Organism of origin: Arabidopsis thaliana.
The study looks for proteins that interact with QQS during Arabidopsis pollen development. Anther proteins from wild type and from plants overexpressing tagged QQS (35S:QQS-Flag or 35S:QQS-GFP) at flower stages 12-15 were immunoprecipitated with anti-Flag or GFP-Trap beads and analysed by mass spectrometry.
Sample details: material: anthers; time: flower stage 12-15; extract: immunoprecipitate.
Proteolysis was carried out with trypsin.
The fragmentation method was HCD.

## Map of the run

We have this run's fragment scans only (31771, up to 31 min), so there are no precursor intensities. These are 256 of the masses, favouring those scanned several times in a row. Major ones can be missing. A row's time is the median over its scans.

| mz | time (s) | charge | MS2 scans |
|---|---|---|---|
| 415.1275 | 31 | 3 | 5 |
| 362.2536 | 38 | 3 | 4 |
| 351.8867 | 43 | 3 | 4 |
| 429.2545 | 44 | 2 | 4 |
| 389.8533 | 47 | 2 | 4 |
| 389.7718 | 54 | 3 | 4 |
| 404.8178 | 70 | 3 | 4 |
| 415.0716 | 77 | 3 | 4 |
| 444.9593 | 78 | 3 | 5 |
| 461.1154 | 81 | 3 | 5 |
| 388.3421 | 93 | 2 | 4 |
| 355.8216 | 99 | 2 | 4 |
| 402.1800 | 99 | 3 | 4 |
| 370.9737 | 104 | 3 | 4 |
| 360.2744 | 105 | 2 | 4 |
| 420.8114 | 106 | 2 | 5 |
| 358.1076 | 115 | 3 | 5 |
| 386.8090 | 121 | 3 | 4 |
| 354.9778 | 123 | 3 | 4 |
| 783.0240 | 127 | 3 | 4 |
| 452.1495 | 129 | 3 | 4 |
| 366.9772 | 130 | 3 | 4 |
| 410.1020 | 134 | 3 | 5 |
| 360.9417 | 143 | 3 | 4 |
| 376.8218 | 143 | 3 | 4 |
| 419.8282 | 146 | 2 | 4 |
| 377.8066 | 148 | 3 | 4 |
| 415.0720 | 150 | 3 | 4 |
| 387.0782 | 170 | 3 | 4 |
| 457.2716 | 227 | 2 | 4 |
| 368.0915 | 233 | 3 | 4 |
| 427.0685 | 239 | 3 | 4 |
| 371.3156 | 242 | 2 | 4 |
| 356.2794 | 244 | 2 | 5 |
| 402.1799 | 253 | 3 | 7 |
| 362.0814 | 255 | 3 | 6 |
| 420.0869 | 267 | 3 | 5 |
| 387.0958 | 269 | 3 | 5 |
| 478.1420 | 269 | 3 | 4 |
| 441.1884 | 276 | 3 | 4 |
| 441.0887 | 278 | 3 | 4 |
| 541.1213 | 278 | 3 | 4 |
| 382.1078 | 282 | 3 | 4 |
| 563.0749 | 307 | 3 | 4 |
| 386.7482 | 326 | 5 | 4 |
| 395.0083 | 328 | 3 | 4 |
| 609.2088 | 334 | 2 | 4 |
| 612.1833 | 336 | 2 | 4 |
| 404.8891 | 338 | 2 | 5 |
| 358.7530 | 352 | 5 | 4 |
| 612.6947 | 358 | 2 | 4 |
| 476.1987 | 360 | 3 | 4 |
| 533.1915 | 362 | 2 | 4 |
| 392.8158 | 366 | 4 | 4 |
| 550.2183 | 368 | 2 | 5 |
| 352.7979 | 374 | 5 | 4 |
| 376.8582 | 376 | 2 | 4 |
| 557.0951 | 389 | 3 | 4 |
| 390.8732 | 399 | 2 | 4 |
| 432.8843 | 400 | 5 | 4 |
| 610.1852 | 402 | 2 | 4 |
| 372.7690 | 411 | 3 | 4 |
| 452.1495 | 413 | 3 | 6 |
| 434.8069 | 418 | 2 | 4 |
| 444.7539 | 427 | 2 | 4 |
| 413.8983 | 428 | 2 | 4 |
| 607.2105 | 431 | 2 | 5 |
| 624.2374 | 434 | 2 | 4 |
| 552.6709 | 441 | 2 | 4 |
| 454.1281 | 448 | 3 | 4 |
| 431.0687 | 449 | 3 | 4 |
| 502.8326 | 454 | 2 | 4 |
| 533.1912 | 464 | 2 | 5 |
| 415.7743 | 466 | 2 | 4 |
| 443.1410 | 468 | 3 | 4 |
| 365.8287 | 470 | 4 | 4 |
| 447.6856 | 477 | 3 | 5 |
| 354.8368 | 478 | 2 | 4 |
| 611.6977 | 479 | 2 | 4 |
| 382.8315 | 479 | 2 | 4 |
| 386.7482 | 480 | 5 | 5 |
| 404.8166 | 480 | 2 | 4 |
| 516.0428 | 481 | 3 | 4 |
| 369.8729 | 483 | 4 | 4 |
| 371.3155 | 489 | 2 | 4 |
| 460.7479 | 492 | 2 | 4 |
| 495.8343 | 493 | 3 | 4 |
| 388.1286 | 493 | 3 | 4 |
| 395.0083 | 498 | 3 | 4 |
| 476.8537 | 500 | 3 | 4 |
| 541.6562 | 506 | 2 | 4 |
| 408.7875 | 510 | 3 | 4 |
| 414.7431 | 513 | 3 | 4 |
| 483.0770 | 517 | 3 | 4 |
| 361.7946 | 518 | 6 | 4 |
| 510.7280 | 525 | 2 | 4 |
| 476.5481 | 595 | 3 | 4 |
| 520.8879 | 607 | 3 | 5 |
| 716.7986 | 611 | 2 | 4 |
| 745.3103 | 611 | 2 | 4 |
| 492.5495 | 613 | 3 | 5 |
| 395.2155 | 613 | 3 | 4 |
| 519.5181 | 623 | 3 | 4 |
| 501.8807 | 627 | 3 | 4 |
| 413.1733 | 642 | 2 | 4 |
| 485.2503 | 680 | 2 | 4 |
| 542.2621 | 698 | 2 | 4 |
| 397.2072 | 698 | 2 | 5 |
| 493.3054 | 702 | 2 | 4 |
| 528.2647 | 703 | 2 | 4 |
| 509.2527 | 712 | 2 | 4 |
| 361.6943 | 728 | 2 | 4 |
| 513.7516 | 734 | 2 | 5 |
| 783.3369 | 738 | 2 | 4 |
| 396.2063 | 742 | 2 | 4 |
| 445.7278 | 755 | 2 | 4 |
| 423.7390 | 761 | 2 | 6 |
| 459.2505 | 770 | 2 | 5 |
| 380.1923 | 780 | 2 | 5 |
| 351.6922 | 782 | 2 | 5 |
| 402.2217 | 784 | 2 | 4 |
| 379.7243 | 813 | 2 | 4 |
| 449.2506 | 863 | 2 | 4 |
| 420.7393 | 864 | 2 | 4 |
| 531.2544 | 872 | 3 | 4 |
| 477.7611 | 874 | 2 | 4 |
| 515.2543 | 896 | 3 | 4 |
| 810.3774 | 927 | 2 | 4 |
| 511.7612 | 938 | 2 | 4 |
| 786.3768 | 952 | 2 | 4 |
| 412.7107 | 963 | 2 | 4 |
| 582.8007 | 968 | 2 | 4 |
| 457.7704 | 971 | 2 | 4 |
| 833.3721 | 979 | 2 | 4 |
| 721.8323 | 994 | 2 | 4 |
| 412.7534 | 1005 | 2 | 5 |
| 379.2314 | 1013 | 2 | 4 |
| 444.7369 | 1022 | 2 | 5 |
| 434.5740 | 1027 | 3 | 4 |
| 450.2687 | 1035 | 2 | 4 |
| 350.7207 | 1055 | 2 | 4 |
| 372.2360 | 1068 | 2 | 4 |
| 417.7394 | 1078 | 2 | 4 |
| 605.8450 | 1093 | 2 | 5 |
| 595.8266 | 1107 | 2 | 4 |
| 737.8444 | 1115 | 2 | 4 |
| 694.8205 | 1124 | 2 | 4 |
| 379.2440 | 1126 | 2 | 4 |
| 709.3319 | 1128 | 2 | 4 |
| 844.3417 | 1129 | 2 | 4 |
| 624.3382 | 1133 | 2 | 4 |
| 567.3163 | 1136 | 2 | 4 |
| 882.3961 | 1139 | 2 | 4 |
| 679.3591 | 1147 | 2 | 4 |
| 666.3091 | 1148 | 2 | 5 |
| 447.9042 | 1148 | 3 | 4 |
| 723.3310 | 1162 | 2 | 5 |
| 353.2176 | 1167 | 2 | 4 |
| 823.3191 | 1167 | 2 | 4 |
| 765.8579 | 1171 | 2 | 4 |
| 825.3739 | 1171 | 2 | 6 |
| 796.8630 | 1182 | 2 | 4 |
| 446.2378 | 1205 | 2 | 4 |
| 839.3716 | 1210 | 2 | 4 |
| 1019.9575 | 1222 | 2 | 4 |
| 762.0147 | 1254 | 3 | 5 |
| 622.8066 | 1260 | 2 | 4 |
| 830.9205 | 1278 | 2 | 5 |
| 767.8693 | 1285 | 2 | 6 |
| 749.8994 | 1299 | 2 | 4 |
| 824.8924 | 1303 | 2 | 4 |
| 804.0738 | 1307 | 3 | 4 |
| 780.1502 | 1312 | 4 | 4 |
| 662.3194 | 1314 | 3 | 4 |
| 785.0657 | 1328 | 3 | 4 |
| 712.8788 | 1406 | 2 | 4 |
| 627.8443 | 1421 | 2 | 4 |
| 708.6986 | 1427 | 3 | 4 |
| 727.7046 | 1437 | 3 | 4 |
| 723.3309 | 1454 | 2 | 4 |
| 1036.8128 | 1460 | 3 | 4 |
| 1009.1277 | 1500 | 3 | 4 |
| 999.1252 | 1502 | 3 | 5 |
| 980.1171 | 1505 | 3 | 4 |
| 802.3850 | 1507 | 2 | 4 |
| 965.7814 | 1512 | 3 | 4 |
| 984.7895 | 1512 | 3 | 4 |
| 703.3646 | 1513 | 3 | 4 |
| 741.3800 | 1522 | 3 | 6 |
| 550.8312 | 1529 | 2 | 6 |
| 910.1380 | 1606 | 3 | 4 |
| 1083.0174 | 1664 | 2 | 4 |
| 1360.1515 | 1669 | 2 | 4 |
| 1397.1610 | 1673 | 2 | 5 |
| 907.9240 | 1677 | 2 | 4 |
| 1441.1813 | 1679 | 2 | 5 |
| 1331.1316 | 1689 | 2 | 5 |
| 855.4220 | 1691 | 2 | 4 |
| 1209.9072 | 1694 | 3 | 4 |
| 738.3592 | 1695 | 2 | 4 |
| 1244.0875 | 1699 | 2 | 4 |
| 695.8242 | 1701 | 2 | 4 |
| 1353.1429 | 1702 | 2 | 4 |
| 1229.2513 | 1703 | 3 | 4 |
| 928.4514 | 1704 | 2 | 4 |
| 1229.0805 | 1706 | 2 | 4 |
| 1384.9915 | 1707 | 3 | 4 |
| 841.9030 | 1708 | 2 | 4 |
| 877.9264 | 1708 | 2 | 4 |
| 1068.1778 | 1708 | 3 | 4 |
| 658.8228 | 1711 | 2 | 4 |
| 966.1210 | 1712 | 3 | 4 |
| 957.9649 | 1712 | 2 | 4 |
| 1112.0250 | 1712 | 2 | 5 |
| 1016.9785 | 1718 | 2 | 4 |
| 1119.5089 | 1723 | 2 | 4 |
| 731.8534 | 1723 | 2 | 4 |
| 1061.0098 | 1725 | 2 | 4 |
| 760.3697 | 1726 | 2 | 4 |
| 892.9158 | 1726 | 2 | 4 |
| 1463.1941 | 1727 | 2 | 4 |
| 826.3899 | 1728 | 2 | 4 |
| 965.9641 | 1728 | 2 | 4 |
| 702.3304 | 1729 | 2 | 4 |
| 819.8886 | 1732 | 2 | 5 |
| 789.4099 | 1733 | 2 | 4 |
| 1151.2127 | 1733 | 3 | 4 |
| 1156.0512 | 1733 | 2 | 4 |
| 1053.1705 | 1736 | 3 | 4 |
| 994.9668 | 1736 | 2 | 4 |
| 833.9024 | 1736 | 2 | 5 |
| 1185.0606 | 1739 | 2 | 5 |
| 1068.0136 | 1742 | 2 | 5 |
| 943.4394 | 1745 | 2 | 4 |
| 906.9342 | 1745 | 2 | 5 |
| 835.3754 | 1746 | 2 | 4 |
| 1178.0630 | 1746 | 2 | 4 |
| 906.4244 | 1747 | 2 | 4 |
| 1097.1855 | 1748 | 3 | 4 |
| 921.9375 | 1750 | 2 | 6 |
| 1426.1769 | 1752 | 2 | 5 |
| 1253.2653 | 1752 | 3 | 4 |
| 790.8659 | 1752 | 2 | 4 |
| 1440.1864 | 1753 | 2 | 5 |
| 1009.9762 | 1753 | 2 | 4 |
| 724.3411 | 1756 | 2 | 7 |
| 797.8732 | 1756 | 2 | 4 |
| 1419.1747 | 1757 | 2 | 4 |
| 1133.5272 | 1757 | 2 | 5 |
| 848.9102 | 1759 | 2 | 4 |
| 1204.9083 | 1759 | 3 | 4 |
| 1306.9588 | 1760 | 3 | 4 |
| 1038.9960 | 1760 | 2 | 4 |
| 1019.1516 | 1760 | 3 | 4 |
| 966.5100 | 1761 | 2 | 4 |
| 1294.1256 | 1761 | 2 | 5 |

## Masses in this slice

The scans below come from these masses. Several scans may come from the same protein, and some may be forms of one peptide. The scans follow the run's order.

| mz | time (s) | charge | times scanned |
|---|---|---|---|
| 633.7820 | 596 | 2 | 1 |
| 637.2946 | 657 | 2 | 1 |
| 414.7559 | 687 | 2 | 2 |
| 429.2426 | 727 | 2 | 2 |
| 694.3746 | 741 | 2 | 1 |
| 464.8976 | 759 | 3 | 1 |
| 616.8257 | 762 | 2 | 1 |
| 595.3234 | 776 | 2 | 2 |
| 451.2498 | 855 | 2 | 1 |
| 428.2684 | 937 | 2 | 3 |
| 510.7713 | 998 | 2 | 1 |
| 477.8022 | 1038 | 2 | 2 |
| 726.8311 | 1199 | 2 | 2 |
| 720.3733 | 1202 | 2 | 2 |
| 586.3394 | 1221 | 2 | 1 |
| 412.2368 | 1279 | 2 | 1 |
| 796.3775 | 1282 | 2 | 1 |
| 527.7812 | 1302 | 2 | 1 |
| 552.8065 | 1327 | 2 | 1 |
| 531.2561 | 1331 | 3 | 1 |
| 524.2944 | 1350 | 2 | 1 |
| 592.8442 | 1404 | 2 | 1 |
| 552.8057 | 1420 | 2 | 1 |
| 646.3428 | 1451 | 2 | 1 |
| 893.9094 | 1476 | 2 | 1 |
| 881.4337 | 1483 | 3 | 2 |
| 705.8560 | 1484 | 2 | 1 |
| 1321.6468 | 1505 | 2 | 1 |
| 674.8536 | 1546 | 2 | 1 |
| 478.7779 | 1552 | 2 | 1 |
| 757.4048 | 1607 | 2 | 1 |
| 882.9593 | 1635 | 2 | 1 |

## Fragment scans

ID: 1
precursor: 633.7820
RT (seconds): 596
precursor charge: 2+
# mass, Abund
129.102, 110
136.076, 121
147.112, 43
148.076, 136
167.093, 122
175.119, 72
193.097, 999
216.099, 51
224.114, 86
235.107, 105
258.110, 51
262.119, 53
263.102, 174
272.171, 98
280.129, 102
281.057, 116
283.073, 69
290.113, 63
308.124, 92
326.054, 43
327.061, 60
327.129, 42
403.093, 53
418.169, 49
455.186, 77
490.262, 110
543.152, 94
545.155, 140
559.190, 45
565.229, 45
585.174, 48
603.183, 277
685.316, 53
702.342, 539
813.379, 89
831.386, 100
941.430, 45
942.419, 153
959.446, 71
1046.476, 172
Top candidate: [+57.0215]-YSQEPDNQTK
Certainty: 0.85
Other contenders: other (0.15)
Fragment annotation: 129.102 [y1-H2O+], 136.076 [imm(Y)], 147.112 [y1+], 193.097 [a1+], 216.099 [internal-SQ], 258.110 [internal-QE], 280.129 [a2+], 290.113 [b2-H2O+], 308.124 [b2+], 327.129 [internal-PDN], 418.169 [b3-H2O+], 455.186 [internal-PDNQ], 490.262 [y4+], 565.229 [b4+], 685.316 [y6-NH3+], 702.342 [y6+], 813.379 [y7-H2O+], 831.386 [y7+], 941.430 [y8-H2O+], 942.419 [y8-NH3+], 959.446 [y8+], 1046.476 [y9+]

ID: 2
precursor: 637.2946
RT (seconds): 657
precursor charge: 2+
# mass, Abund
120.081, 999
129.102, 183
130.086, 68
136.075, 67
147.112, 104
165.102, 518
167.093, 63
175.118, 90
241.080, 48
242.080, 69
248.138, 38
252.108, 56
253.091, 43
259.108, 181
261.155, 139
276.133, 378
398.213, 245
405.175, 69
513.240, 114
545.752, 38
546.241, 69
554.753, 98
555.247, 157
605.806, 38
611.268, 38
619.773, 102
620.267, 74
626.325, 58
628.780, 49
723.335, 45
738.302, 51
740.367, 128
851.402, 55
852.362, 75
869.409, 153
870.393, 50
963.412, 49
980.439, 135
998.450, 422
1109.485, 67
Top candidate: FQEENLDHNK
Certainty: 0.99
Other contenders: none in contention
Fragment annotation: 120.081 [imm(F)], 129.102 [y1-H2O+], 130.086 [y1-NH3+], 147.112 [y1+], 248.138 [a2+], 252.108 [internal-HN], 253.091 [internal-DH], 259.108 [b2-NH3+], 261.155 [y2+], 276.133 [b2+], 398.213 [y3+], 405.175 [b3+], 513.240 [y4+], 554.753 [y9-H2O++], 555.247 [y9-NH3++], 626.325 [y5+], 628.780 [prec-NH3++], 723.335 [y6-NH3+], 740.367 [y6+], 851.402 [y7-H2O+], 869.409 [y7+], 980.439 [y8-H2O+], 998.450 [y8+]

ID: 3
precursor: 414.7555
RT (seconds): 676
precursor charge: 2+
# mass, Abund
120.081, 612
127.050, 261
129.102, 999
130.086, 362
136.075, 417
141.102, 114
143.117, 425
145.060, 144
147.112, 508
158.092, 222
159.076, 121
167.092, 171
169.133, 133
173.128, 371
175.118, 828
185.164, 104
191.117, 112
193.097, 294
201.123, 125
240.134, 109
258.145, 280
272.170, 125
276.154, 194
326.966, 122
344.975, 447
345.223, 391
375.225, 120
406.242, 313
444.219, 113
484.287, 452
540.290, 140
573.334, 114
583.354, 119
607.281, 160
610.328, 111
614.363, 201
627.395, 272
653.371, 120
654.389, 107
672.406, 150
Top candidate: RVIDVAR
Certainty: 0.95
Other contenders: none in contention
Fragment annotation: 158.092 [y1-NH3+], 175.118 [y1+], 345.223 [y3+], 406.242 [prec-NH3++], 484.287 [b4+], 573.334 [y5+], 583.354 [b5+], 654.389 [b6+], 672.406 [y6+]

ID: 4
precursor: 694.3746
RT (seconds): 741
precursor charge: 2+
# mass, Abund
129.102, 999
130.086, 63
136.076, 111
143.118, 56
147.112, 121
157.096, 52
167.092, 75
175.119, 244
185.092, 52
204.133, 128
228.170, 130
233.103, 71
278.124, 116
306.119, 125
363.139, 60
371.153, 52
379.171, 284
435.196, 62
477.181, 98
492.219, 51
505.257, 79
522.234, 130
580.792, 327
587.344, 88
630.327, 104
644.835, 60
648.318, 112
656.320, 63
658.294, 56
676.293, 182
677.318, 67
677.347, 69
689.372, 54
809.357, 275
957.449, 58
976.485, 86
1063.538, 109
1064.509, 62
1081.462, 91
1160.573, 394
Top candidate: VKPSGETAISVDGK
Certainty: 0.99
Other contenders: none in contention
Fragment annotation: 129.102 [y1-H2O+], 130.086 [y1-NH3+], 147.112 [y1+], 204.133 [y2+], 228.170 [b2+], 371.153 [internal-PSGE], 505.257 [y5+], 580.792 [y12++], 644.835 [y13++], 689.372 [y7+], 976.485 [y10+], 1063.538 [y11+], 1160.573 [y12+]

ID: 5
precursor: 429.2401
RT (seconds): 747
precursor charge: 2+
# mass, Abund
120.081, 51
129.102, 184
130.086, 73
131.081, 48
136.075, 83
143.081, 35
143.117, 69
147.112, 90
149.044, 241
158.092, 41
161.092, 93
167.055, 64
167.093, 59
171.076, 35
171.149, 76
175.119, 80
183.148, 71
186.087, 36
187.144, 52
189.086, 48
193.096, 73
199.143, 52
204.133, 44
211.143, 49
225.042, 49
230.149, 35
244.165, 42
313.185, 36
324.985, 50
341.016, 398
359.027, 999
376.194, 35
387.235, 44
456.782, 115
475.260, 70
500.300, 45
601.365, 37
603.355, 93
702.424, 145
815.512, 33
Top candidate: [+57.0215]-TNPEIVK
Certainty: 0.15
Other contenders: KTRMHGK (0.10); other (0.75)
Fragment annotation for the first candidate: 129.102 [y1-H2O+], 130.086 [y1-NH3+], 131.081 [a1+], 147.112 [y1+]

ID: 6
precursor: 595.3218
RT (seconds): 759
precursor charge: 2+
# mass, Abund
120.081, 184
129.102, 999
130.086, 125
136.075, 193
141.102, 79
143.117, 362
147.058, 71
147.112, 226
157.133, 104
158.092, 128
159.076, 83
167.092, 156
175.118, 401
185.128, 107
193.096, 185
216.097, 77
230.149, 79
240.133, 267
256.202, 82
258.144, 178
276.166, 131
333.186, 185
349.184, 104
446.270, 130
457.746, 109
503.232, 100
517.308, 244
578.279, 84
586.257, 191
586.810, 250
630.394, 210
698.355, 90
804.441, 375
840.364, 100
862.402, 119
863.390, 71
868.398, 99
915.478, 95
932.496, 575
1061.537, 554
Top candidate: KEQC[+71.0371]LALGTR
Certainty: 0.90
Other contenders: none in contention
Fragment annotation: 157.133 [internal-LA-CO], 158.092 [y1-NH3+], 159.076 [internal-GT], 175.118 [y1+], 185.128 [internal-LA], 230.149 [a2+], 240.133 [b2-H2O+], 258.144 [b2+], 276.166 [y2+], 333.186 [y3+], 446.270 [y4+], 517.308 [y5+], 586.810 [prec-NH3++], 630.394 [y6+], 804.441 [y7+], 932.496 [y8+], 1061.537 [y9+]

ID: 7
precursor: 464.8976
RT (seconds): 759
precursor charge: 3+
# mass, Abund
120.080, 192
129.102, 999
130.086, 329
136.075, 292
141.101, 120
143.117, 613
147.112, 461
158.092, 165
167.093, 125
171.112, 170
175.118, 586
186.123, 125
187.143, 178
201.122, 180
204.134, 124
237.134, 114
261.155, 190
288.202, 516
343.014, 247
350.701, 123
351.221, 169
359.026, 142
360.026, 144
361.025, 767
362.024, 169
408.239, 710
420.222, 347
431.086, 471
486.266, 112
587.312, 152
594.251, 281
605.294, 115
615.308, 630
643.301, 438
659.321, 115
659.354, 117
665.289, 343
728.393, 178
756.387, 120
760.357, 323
Top candidate: TIRDEIAGC[+71.0371]SEK
Certainty: 0.70
Other contenders: other (0.30)
Fragment annotation: 129.102 [y1-H2O+], 130.086 [y1-NH3+], 147.112 [y1+], 186.123 [b3++], 187.143 [a2+], 486.266 [b4+], 587.312 [a5+], 594.251 [y5+], 615.308 [b5+], 665.289 [y6+], 728.393 [b6+], 760.357 [y7-H2O+]

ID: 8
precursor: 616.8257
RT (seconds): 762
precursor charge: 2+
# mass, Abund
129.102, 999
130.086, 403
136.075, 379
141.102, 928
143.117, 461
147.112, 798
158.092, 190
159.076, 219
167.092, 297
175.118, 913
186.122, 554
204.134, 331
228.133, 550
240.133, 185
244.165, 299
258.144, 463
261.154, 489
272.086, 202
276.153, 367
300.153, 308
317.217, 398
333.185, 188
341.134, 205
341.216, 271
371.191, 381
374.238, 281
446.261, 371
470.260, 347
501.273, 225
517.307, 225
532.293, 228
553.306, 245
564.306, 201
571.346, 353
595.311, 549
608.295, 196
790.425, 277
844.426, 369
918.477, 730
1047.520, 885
Against scan 6, the neutral mass is about 43.01 Da heavier. The peaks in common include scan 6's y1+, y3+ and y5+.
Top candidate: [+57.0215]-KEQC[+57.0215]LALGTR
Certainty: 0.75
Other contenders: K[+57.0215]EQC[+57.0215]LALGTR (0.10)
Fragment annotation for the first candidate: 158.092 [y1-NH3+], 175.118 [y1+], 186.122 [b1+], 333.185 [y3+], 517.307 [y5+], 790.425 [y7+], 918.477 [y8+], 1047.520 [y9+]

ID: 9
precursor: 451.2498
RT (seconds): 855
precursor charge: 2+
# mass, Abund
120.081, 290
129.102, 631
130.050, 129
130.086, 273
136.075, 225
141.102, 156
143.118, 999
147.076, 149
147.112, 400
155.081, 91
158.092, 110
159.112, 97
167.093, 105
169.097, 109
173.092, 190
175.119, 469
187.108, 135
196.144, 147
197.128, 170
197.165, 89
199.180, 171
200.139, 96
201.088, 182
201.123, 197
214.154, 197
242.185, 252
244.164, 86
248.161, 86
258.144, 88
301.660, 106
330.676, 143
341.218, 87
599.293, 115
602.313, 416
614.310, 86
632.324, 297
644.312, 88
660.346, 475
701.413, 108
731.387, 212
Top candidate: [+57.0215]-LVENLEK
Certainty: 0.90
Other contenders: none in contention
Fragment annotation: 129.102 [y1-H2O+], 130.086 [y1-NH3+], 143.118 [a1+], 147.112 [y1+], 242.185 [a2+], 258.144 [y2-H2O+], 614.310 [y5-H2O+], 632.324 [y5+], 731.387 [y6+]

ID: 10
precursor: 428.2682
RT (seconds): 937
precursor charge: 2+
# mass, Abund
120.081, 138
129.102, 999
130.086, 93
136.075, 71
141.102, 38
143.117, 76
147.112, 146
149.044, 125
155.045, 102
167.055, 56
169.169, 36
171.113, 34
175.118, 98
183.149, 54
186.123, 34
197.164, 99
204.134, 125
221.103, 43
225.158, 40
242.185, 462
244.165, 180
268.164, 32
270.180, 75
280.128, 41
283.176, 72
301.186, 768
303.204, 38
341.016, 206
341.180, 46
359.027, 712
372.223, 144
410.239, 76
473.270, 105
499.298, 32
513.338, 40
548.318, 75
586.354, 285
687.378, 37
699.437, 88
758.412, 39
Top candidate: [+57.0215]-VIITAPGK
Certainty: 0.45
Other contenders: [+57.0215]-VLITAPGK (0.45)
Fragment annotation for the first candidate: 129.102 [a1+], 130.086 [y1-NH3+], 147.112 [y1+], 186.123 [y2-H2O+], 204.134 [y2+], 242.185 [a2+], 270.180 [b2+], 283.176 [y3-H2O+], 301.186 [y3+], 372.223 [y4+], 473.270 [y5+], 586.354 [y6+], 699.437 [y7+]

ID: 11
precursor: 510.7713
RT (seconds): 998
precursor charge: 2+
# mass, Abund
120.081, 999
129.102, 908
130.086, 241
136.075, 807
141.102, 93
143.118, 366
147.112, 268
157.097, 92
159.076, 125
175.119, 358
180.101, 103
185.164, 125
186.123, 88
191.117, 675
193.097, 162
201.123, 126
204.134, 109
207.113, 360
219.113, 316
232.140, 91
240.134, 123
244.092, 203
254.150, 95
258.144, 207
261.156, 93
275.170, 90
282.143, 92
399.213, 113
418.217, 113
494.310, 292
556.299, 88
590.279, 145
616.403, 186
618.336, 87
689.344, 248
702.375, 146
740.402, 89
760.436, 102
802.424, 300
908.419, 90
Top candidate: AFLVE[+57.0215]EQK
Certainty: 0.35
Other contenders: AFLVEE[+57.0215]QK (0.35); other (0.30)
Fragment annotation for the first candidate: 120.081 [imm(F)], 129.102 [y1-H2O+], 130.086 [y1-NH3+], 147.112 [y1+], 191.117 [a2+], 219.113 [b2+], 258.144 [y2-NH3+], 275.170 [y2+], 590.279 [y4+], 689.344 [y5+], 802.424 [y6+]

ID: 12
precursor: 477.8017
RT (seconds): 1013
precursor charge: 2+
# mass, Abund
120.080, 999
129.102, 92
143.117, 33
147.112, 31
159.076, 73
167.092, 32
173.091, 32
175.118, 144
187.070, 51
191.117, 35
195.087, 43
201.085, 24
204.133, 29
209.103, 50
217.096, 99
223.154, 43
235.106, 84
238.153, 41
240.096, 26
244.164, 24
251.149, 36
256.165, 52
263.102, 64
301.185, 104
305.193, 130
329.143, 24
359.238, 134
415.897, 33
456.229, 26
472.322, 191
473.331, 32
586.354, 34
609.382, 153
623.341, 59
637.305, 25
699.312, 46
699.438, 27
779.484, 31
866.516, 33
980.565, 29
Top candidate: K[+27.9949]VIITAPGK
Certainty: 0.10
Other contenders: [+27.9949]-KVIITAPGK (0.10); [+27.9949]-KVLITAPGK (0.10); other (0.70)
Fragment annotation for the first candidate: 129.102 [a1+], 147.112 [y1+], 204.133 [y2+], 238.153 [b2-H2O+], 256.165 [b2+], 301.185 [y3+], 586.354 [y6+], 699.438 [y7+]

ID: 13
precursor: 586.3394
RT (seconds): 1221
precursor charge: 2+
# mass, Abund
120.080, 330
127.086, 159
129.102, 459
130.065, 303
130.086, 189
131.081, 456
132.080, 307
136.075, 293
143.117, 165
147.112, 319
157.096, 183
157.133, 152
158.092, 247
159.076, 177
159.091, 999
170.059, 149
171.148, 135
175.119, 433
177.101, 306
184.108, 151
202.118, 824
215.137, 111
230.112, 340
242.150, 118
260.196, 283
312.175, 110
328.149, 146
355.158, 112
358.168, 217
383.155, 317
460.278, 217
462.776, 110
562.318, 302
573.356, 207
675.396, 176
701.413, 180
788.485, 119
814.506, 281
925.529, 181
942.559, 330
Top candidate: [+57.0215]-TAQLQLAEIK
Certainty: 0.80
Other contenders: other (0.20)
Fragment annotation: 129.102 [y1-H2O+], 130.086 [y1-NH3+], 131.081 [a1+], 147.112 [y1+], 159.076 [b1+], 202.118 [a2+], 230.112 [b2+], 242.150 [internal-QL], 260.196 [y2+], 358.168 [b3+], 460.278 [y4+], 462.776 [y8-H2O++], 573.356 [y5+], 701.413 [y6+], 814.506 [y7+], 925.529 [y8-NH3+], 942.559 [y8+]

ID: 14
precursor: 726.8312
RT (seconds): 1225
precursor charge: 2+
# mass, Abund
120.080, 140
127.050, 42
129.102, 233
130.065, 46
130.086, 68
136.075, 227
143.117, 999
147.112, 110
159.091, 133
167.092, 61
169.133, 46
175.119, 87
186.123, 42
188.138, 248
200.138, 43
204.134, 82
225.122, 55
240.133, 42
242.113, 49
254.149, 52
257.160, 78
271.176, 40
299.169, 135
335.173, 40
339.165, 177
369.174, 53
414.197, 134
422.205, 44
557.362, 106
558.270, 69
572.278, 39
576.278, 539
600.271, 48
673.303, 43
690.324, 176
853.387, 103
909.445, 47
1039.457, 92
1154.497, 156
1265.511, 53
Top candidate: [+57.0215]-LQDWYNPGSMGK
Certainty: 0.75
Other contenders: other (0.25)
Fragment annotation: 129.102 [y1-H2O+], 130.086 [y1-NH3+], 136.075 [imm(Y)], 143.117 [a1+], 147.112 [y1+], 159.091 [imm(W)], 186.123 [y2-H2O+], 204.134 [y2+], 242.113 [internal-PGS], 271.176 [a2+], 299.169 [b2+], 335.173 [y3+], 414.197 [b3+], 422.205 [y4+], 558.270 [y6-H2O+], 572.278 [a4+], 576.278 [y6+], 600.271 [b4+], 673.303 [y7-NH3+], 690.324 [y7+], 853.387 [y8+], 1039.457 [y9+], 1154.497 [y10+], 1265.511 [y11-NH3+]

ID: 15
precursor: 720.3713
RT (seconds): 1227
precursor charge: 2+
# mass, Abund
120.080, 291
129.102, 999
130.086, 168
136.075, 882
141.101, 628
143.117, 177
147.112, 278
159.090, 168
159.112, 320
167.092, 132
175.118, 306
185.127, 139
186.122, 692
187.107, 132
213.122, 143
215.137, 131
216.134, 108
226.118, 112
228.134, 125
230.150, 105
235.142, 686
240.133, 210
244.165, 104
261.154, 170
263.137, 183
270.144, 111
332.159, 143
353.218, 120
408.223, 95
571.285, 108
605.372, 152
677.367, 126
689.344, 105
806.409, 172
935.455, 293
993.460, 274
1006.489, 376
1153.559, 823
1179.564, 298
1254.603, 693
Top candidate: [+57.0215]-KTFAEEVNAAFR
Certainty: 0.60
Other contenders: K[+57.0215]TFAEEVNAAFR (0.25)
Fragment annotation for the first candidate: 120.080 [imm(F)], 175.118 [y1+], 186.122 [b1+], 270.144 [b2-NH3+], 677.367 [y6+], 806.409 [y7+], 935.455 [y8+], 1006.489 [y9+], 1153.559 [y10+], 1254.603 [y11+]

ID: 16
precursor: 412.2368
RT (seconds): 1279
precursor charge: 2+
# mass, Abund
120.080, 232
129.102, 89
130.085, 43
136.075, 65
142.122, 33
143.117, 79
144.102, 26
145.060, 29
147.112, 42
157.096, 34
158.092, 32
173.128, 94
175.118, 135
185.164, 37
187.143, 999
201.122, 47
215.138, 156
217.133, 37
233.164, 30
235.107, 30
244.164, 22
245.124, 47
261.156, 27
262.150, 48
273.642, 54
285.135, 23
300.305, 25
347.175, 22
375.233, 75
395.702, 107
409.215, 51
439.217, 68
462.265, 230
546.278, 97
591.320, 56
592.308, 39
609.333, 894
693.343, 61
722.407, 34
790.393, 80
Top candidate: TLFSLSR
Certainty: 0.99
Other contenders: none in contention
Fragment annotation: 120.080 [imm(F)], 158.092 [y1-NH3+], 173.128 [internal-SL-CO], 175.118 [y1+], 187.143 [a2+], 201.122 [internal-SL], 215.138 [b2+], 233.164 [internal-LF-CO], 235.107 [internal-FS], 245.124 [y2-NH3+], 261.156 [internal-LF], 262.150 [y2+], 375.233 [y3+], 462.265 [y4+], 591.320 [y5-H2O+], 592.308 [y5-NH3+], 609.333 [y5+]
Looks chimeric with: SGVLSPFHFSR, charge 3, m/z 411.88; its peaks: 145.060 [b2+], 409.215 [y3+], 546.278 [y4+], 693.343 [y5+], 790.393 [y6+]

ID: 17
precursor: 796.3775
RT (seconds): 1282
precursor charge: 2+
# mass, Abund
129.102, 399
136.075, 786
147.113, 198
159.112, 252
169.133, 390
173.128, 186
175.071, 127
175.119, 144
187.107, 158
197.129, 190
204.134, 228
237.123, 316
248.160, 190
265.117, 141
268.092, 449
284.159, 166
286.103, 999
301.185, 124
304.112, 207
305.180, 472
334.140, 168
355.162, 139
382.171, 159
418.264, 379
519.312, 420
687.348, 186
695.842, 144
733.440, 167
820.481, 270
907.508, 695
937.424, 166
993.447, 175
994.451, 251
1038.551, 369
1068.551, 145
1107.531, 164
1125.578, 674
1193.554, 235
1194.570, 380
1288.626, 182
Top candidate: no peptide assigned

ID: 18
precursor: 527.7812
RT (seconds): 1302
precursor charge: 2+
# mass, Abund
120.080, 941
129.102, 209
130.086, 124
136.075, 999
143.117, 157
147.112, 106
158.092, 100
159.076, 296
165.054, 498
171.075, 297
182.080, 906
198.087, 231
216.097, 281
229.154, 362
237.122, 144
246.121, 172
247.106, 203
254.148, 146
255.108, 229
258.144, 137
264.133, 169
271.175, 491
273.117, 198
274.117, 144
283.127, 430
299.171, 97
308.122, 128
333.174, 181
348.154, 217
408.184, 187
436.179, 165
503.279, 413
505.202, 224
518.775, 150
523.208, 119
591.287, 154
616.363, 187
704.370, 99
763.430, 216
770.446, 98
Top candidate: QYFLGLE[+57.0215]K
Certainty: 0.90
Other contenders: none in contention
Fragment annotation: 120.080 [imm(F)], 129.102 [y1-H2O+], 130.086 [y1-NH3+], 136.075 [imm(Y)], 147.112 [y1+], 264.133 [a2+], 274.117 [b2-H2O+], 333.174 [y2+], 503.279 [y4+], 518.775 [prec-H2O++], 591.287 [b5-H2O+], 616.363 [y5+], 704.370 [b6-H2O+], 763.430 [y6+]

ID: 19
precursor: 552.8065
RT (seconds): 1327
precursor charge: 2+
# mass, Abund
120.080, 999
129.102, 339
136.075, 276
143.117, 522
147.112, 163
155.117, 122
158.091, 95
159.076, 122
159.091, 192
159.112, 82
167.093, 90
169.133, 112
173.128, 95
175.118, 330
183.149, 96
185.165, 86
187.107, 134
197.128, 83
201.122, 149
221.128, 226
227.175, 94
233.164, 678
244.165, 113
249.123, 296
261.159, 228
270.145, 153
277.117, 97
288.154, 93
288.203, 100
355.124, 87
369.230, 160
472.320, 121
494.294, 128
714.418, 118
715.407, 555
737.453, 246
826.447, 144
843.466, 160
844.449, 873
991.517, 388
Top candidate: IFEGE[+57.0215]ALLR
Certainty: 0.70
Other contenders: other (0.30)
Fragment annotation: 120.080 [imm(F)], 158.091 [y1-NH3+], 175.118 [y1+], 227.175 [internal-LL], 233.164 [a2+], 249.123 [internal-FE-CO], 261.159 [b2+], 277.117 [internal-FE], 288.203 [y2+], 472.320 [y4+], 715.407 [y6+], 844.449 [y7+], 991.517 [y8+]

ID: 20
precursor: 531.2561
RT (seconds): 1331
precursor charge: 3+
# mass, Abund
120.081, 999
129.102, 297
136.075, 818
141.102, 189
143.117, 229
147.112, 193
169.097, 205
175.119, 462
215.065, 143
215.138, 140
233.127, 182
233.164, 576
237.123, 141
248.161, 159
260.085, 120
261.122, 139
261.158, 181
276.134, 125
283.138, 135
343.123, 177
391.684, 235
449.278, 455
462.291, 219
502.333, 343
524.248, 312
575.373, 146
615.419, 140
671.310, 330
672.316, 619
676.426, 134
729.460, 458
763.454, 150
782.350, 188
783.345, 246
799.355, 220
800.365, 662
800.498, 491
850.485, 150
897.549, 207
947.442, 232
Top candidate: D[+57.0215]STYSMSSTLTLTK
Certainty: 0.40
Other contenders: [+57.0215]-DSTYSMSSTLTLTK (0.30); other (0.30)
Fragment annotation for the first candidate: 129.102 [y1-H2O+], 136.075 [imm(Y)], 147.112 [y1+], 248.161 [y2+], 260.085 [b2+], 343.123 [b3-H2O+], 462.291 [y4+], 575.373 [y5+], 676.426 [y6+], 763.454 [y7+], 850.485 [y8+]

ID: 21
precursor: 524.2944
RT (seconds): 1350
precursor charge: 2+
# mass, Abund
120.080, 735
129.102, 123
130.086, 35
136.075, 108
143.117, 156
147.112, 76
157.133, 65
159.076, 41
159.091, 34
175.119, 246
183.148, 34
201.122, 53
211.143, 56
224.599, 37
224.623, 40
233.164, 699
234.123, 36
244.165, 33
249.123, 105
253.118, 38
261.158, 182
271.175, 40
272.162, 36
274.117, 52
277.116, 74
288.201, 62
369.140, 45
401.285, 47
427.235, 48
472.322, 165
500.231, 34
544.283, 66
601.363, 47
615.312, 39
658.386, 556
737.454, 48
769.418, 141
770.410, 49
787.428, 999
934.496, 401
Top candidate: IFEGEALLR
Certainty: 0.99
Other contenders: none in contention
Fragment annotation: 120.080 [imm(F)], 175.119 [y1+], 233.164 [a2+], 249.123 [internal-FE-CO], 261.158 [b2+], 271.175 [y2-NH3+], 277.116 [internal-FE], 288.201 [y2+], 401.285 [y3+], 472.322 [y4+], 601.363 [y5+], 658.386 [y6+], 769.418 [y7-H2O+], 787.428 [y7+], 934.496 [y8+]

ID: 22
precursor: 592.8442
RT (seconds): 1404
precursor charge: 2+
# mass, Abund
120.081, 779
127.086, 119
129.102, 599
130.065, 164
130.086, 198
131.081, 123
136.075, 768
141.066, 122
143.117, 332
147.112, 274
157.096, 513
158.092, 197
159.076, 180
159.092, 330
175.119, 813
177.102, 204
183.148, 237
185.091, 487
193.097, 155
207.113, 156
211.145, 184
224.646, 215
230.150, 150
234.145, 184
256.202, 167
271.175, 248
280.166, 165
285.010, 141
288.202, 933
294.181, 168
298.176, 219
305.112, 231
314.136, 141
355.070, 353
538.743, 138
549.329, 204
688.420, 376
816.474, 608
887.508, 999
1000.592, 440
Top candidate: SPLAQC[+71.0371]LLIR
Certainty: 0.70
Other contenders: other (0.30)
Fragment annotation: 157.096 [a2+], 158.092 [y1-NH3+], 175.119 [y1+], 183.148 [internal-PL-CO], 185.091 [b2+], 211.145 [internal-PL], 271.175 [y2-NH3+], 280.166 [b3-H2O+], 288.202 [y2+], 298.176 [b3+], 549.329 [y9++], 688.420 [y5+], 816.474 [y6+], 887.508 [y7+], 1000.592 [y8+]

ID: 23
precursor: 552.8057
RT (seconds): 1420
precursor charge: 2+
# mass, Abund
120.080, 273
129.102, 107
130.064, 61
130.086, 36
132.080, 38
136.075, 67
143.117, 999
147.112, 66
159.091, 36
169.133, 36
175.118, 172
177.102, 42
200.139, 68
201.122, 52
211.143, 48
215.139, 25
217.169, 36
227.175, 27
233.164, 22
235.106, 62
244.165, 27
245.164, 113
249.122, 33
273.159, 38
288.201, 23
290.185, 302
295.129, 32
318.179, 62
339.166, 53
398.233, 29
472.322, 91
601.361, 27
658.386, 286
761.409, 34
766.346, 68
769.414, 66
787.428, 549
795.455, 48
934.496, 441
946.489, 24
Compared with scan 21, the neutral mass is about 57.02 Da heavier. The peaks in common include that scan's y1+, y2+, y4+, y5+, y6+, y7+ and y8+. Moved by the same mass: that scan's b2+ to 318.179.
Top candidate: [+57.0215]-IFEGEALLR
Certainty: 0.85
Other contenders: other (0.15)
Fragment annotation: 120.080 [imm(F)], 143.117 [a1+], 175.118 [y1+], 227.175 [internal-LL], 288.201 [y2+], 290.185 [a2+], 318.179 [b2+], 472.322 [y4+], 601.361 [y5+], 658.386 [y6+], 769.414 [y7-H2O+], 787.428 [y7+], 934.496 [y8+]

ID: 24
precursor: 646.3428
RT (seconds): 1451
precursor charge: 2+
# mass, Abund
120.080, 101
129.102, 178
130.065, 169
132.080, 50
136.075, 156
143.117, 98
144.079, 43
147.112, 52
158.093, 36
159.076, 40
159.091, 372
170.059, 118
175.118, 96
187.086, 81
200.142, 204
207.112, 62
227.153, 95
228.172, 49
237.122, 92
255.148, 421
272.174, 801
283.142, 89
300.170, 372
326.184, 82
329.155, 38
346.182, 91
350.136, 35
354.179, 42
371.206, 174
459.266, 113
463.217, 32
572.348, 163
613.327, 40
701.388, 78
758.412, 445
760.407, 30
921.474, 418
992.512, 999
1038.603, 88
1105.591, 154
Top candidate: WLAYGEIINGR
Certainty: 0.99
Other contenders: none in contention
Fragment annotation: 136.075 [imm(Y)], 158.093 [y1-NH3+], 159.091 [imm(W)], 175.118 [y1+], 272.174 [a2+], 300.170 [b2+], 329.155 [y3-NH3+], 346.182 [y3+], 371.206 [b3+], 459.266 [y4+], 463.217 [internal-YGEI], 572.348 [y5+], 701.388 [y6+], 758.412 [y7+], 921.474 [y8+], 992.512 [y9+], 1105.591 [y10+]

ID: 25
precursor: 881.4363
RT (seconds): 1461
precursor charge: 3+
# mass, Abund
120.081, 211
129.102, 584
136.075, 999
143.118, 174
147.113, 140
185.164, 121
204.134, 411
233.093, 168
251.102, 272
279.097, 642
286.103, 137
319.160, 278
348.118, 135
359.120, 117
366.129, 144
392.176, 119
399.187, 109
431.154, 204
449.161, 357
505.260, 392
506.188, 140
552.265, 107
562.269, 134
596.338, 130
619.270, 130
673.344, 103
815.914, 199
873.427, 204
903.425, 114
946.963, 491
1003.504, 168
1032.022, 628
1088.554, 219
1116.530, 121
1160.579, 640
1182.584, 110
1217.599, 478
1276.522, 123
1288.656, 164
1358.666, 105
Top candidate: YDSTLGIFDAD[+57.0215]VKPSGETAISVDGK
Certainty: 0.35
Other contenders: YDSTLGIFDADVKPSGE[+57.0215]TAISVDGK (0.25); other (0.40)
Fragment annotation for the first candidate: 120.081 [imm(F)], 129.102 [y1-H2O+], 136.075 [imm(Y)], 147.113 [y1+], 204.134 [y2+], 251.102 [a2+], 279.097 [b2+], 319.160 [y3+], 348.118 [b3-H2O+], 359.120 [internal-DAD[+57.0215]], 366.129 [b3+], 449.161 [b4-H2O+], 505.260 [y5+], 506.188 [internal-FDAD[+57.0215]], 619.270 [b6-H2O+], 815.914 [y16++], 873.427 [y17++], 946.963 [y18++], 1003.504 [y19++], 1032.022 [y20++], 1088.554 [y21++], 1160.579 [y12+]

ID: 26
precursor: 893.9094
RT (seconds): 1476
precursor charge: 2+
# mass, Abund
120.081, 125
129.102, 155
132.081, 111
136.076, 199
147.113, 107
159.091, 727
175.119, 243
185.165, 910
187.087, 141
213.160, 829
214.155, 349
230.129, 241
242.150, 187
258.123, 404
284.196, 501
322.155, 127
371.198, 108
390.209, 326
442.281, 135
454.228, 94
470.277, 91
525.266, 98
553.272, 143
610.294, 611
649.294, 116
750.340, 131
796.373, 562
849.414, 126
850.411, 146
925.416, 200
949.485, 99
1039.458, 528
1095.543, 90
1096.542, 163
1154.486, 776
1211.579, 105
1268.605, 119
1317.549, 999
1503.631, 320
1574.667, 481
Top candidate: VIAWYDNEWGYSQR
Certainty: 0.99
Other contenders: none in contention
Fragment annotation: 136.076 [imm(Y)], 159.091 [imm(W)], 175.119 [y1+], 185.165 [a2+], 213.160 [b2+], 230.129 [internal-AW-CO], 258.123 [internal-AW], 284.196 [b3+], 390.209 [y3+], 442.281 [a4+], 470.277 [b4+], 553.272 [y4+], 610.294 [y5+], 796.373 [y6+], 925.416 [y7+], 1039.458 [y8+], 1154.486 [y9+], 1317.549 [y10+], 1503.631 [y11+], 1574.667 [y12+]

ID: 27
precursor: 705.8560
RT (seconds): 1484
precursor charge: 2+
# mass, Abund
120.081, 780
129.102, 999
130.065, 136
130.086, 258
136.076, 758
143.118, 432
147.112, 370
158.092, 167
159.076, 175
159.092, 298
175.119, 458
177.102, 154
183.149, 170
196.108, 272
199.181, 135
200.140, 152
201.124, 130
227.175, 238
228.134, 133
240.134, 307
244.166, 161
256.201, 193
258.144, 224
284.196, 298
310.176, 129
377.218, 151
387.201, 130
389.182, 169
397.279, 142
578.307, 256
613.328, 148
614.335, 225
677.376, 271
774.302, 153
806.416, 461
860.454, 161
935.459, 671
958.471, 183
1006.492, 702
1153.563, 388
Top candidate: KT[+27.9949]FAEEVNAAFR
Certainty: 0.75
Other contenders: [+27.9949]-KTFAEEVNAAFR (0.15)
Fragment annotation for the first candidate: 120.081 [imm(F)], 158.092 [y1-NH3+], 175.119 [y1+], 240.134 [b2-H2O+], 258.144 [b2+], 377.218 [a3+], 387.201 [b3-H2O+], 578.307 [y5+], 677.376 [y6+], 806.416 [y7+], 935.459 [y8+], 1006.492 [y9+], 1153.563 [y10+]

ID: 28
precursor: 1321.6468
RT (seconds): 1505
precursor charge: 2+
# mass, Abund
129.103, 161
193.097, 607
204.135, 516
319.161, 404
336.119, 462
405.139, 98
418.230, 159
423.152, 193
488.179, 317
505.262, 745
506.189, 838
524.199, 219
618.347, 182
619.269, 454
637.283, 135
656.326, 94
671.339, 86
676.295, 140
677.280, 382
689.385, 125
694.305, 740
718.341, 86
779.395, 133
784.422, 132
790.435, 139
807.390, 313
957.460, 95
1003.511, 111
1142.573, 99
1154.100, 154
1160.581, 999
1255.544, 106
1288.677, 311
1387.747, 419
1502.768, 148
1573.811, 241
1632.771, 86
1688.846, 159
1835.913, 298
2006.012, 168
Against scan 4, the neutral mass is about 1254.54 Da heavier. Recurring here: that scan's y2+, y5+, y7+ and y12+.
Top candidate: [+57.0215]-YDSTLGIFDADVKPSGETAISVDGK
Certainty: 0.70
Other contenders: YD[+57.0215]STLGIFDADVKPSGETAISVDGK (0.05); other (0.25)
Fragment annotation for the first candidate: 129.103 [y1-H2O+], 193.097 [a1+], 204.135 [y2+], 319.161 [y3+], 336.119 [b2+], 405.139 [b3-H2O+], 418.230 [y4+], 423.152 [b3+], 505.262 [y5+], 506.189 [b4-H2O+], 524.199 [b4+], 618.347 [y6+], 619.269 [b5-H2O+], 637.283 [b5+], 676.295 [b6-H2O+], 689.385 [y7+], 694.305 [b6+], 779.395 [a7+], 790.435 [y8+], 807.390 [b7+], 1003.511 [y20++], 1142.573 [y12-H2O+], 1154.100 [y23++], 1160.581 [y12+], 1255.544 [b11+], 1288.677 [y13+], 1387.747 [y14+], 1502.768 [y15+], 1573.811 [y16+], 1688.846 [y17+], 1835.913 [y18+], 2006.012 [y20+]

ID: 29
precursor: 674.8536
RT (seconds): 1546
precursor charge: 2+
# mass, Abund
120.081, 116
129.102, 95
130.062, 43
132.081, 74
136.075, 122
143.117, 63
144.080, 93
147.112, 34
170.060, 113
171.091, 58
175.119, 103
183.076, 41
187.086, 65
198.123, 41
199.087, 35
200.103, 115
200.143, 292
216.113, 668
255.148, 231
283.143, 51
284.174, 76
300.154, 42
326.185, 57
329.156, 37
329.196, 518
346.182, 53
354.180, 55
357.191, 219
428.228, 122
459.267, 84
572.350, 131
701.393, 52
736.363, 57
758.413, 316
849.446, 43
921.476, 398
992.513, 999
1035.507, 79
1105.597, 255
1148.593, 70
Compared with scan 24, the neutral mass is about 57.02 Da heavier. Recurring here: that scan's y3+, y4+, y5+, y6+, y7+, y8+, y9+ and y10+. Shifted by that mass: scan 24's b2+ to 357.191, b3+ to 428.228.
Top candidate: [+57.0215]-WLAYGEIINGR
Certainty: 0.85
Other contenders: other (0.15)
Fragment annotation: 136.075 [imm(Y)], 175.119 [y1+], 216.113 [a1+], 300.154 [internal-GEI], 329.156 [y3-NH3+], 329.196 [a2+], 346.182 [y3+], 357.191 [b2+], 428.228 [b3+], 459.267 [y4+], 572.350 [y5+], 701.393 [y6+], 758.413 [y7+], 921.476 [y8+], 992.513 [y9+], 1105.597 [y10+]

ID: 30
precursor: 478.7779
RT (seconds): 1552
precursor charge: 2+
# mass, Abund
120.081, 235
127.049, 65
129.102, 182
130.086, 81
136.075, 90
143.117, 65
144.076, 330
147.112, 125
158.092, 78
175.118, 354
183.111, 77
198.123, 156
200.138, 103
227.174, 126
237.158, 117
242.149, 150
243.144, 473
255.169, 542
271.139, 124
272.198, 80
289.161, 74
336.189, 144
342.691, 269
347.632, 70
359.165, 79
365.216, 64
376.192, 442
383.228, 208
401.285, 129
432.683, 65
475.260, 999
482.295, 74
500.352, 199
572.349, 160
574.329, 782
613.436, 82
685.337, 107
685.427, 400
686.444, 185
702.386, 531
Top candidate: [+27.9949]-IIQVVSNR
Certainty: 0.85
Other contenders: other (0.15)
Fragment annotation: 158.092 [y1-NH3+], 175.118 [y1+], 227.174 [a2+], 237.158 [b2-H2O+], 242.149 [internal-IQ], 255.169 [b2+], 289.161 [y2+], 342.691 [y6-H2O++], 359.165 [y3-NH3+], 365.216 [b3-H2O+], 376.192 [y3+], 383.228 [b3+], 475.260 [y4+], 482.295 [b4+], 574.329 [y5+], 702.386 [y6+]

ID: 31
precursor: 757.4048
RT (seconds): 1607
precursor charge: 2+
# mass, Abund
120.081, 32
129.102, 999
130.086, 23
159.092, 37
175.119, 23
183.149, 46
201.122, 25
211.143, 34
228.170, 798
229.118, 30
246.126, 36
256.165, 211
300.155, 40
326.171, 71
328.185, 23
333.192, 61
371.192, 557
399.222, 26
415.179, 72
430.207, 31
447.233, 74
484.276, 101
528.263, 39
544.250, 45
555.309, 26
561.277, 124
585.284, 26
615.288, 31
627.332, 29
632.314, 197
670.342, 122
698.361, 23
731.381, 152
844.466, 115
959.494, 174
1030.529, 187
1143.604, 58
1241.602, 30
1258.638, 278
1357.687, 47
Top candidate: [+57.0215]-VVDLADIVANNWK
Certainty: 0.75
Other contenders: other (0.25)
Fragment annotation: 129.102 [a1+], 130.086 [y1-NH3+], 159.092 [imm(W)], 201.122 [internal-DL-CO], 228.170 [a2+], 229.118 [internal-DL], 256.165 [b2+], 300.155 [internal-DLA], 328.185 [internal-VDL], 333.192 [y2+], 371.192 [b3+], 399.222 [internal-VDLA], 415.179 [internal-DLAD], 430.207 [y3-NH3+], 447.233 [y3+], 484.276 [b4+], 544.250 [y4-NH3+], 555.309 [b5+], 561.277 [y4+], 615.288 [y5-NH3+], 632.314 [y5+], 670.342 [b6+], 731.381 [y6+], 844.466 [y7+], 959.494 [y8+], 1030.529 [y9+], 1143.604 [y10+], 1241.602 [y11-NH3+], 1258.638 [y11+]

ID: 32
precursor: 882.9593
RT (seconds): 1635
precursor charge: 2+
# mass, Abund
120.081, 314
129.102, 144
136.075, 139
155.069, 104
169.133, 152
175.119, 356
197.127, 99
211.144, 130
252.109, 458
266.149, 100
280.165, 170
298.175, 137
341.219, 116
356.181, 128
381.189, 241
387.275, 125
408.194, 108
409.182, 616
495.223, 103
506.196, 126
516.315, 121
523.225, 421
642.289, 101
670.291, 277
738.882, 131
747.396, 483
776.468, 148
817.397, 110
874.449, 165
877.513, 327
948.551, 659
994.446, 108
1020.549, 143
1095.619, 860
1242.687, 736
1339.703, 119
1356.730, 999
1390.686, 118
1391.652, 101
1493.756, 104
Top candidate: DGVHNFFATFIEVLR
Certainty: 0.99
Other contenders: none in contention
Fragment annotation: 120.081 [imm(F)], 175.119 [y1+], 252.109 [internal-HN], 381.189 [a4+], 387.275 [y3+], 409.182 [b4+], 495.223 [b9++], 506.196 [b5-NH3+], 516.315 [y4+], 523.225 [b5+], 670.291 [b6+], 738.882 [y12-NH3++], 747.396 [y12++], 776.468 [y6+], 874.449 [prec-NH3++], 877.513 [y7+], 948.551 [y8+], 1095.619 [y9+], 1242.687 [y10+], 1339.703 [y11-NH3+], 1356.730 [y11+]

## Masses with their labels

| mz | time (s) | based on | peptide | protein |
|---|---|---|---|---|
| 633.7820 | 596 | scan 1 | [+57.0215]-YSQEPDNQTK | RPL17B |
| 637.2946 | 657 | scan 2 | FQEENLDHNK | At1g60710 |
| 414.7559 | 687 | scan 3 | RVIDVAR | RHM2 |
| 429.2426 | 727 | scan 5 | [+57.0215]-TNPEIVK (only a guess) | At4g34450, if the peptide is right |
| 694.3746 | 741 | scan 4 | VKPSGETAISVDGK | GAPA1 |
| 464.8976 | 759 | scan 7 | TIRDEIAGC[+71.0371]SEK (uncertain) | RPN12A (or a close relative), if the peptide is right |
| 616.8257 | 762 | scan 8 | [+57.0215]-KEQC[+57.0215]LALGTR (site uncertain) | psaD1 (or a close relative) |
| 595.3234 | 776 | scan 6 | KEQC[+71.0371]LALGTR | psaD1 (or a close relative) |
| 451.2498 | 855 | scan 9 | [+57.0215]-LVENLEK | At1g60710 |
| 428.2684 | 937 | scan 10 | [+57.0215]-VIITAPGK (I or L uncertain) | GAPA1 (or a close relative) |
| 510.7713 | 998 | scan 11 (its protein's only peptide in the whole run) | AFLVE[+57.0215]EQK (only a guess) | RPL34B (or a close relative), if the peptide is right (rests on one peptide) |
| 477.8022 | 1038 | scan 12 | K[+27.9949]VIITAPGK (only a guess) | GAPA1 (or a close relative), if the peptide is right |
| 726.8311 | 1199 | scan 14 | [+57.0215]-LQDWYNPGSMGK (uncertain) | LHCA3, if the peptide is right |
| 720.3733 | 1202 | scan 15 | [+57.0215]-KTFAEEVNAAFR (site uncertain) | GAPA1 (or a close relative) |
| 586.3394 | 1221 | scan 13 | [+57.0215]-TAQLQLAEIK (uncertain) | LHCB4.1, if the peptide is right |
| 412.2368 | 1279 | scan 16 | TLFSLSR | UGT88A1 |
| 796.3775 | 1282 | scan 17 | unknown | - |
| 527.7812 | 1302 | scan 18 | QYFLGLE[+57.0215]K | LHCA3 |
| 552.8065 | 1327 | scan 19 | IFEGE[+57.0215]ALLR (uncertain) | RPS9B (or a close relative), if the peptide is right |
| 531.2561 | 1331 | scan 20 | D[+57.0215]STYSMSSTLTLTK (only a guess) | - |
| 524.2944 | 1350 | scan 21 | IFEGEALLR | RPS9B (or a close relative) |
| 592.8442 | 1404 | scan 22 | SPLAQC[+71.0371]LLIR (uncertain) | At4g34450, if the peptide is right |
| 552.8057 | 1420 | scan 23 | [+57.0215]-IFEGEALLR | RPS9B (or a close relative) |
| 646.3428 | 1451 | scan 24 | WLAYGEIINGR | LHCA3 |
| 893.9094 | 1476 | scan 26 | VIAWYDNEWGYSQR | GAPA1 (or a close relative) |
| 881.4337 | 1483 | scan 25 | YDSTLGIFDAD[+57.0215]VKPSGETAISVDGK (only a guess) | GAPA1, if the peptide is right |
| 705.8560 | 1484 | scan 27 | KT[+27.9949]FAEEVNAAFR (site uncertain) | GAPA1 (or a close relative) |
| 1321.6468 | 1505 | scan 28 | [+57.0215]-YDSTLGIFDADVKPSGETAISVDGK (uncertain) | GAPA1, if the peptide is right |
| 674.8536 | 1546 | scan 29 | [+57.0215]-WLAYGEIINGR | LHCA3 |
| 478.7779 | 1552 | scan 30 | [+27.9949]-IIQVVSNR | GAPA1 |
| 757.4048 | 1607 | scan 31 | [+57.0215]-VVDLADIVANNWK (uncertain) | GAPA1 (or a close relative), if the peptide is right |
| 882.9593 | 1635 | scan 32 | DGVHNFFATFIEVLR | PGI1 |

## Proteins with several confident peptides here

- Scans 2 and 9: 2 peptides of Probable aldo-keto reductase 4 (At1g60710, Q93ZN2). These scans cover residues 222-228 and 238-247 of its 345 residues.
- Scans 4, 10, 15, 26, 27 and 30: 5 peptides of Glyceraldehyde-3-phosphate dehydrogenase GAPA1, chloroplastic (GAPA1, P25856). These scans cover residues 119-140, 179-186, 312-323 and 370-383 of its 396 residues. 3 of the peptides could also come from a close relative. Scans 12, 25, 28 and 31 may belong here too.
- Scans 18, 24 and 29: 2 peptides of Photosystem I chlorophyll a/b-binding protein 3-1, chloroplastic (LHCA3, Q9SY97). These scans cover residues 95-105 and 183-190 of its 273 residues. Scan 14 may belong here too.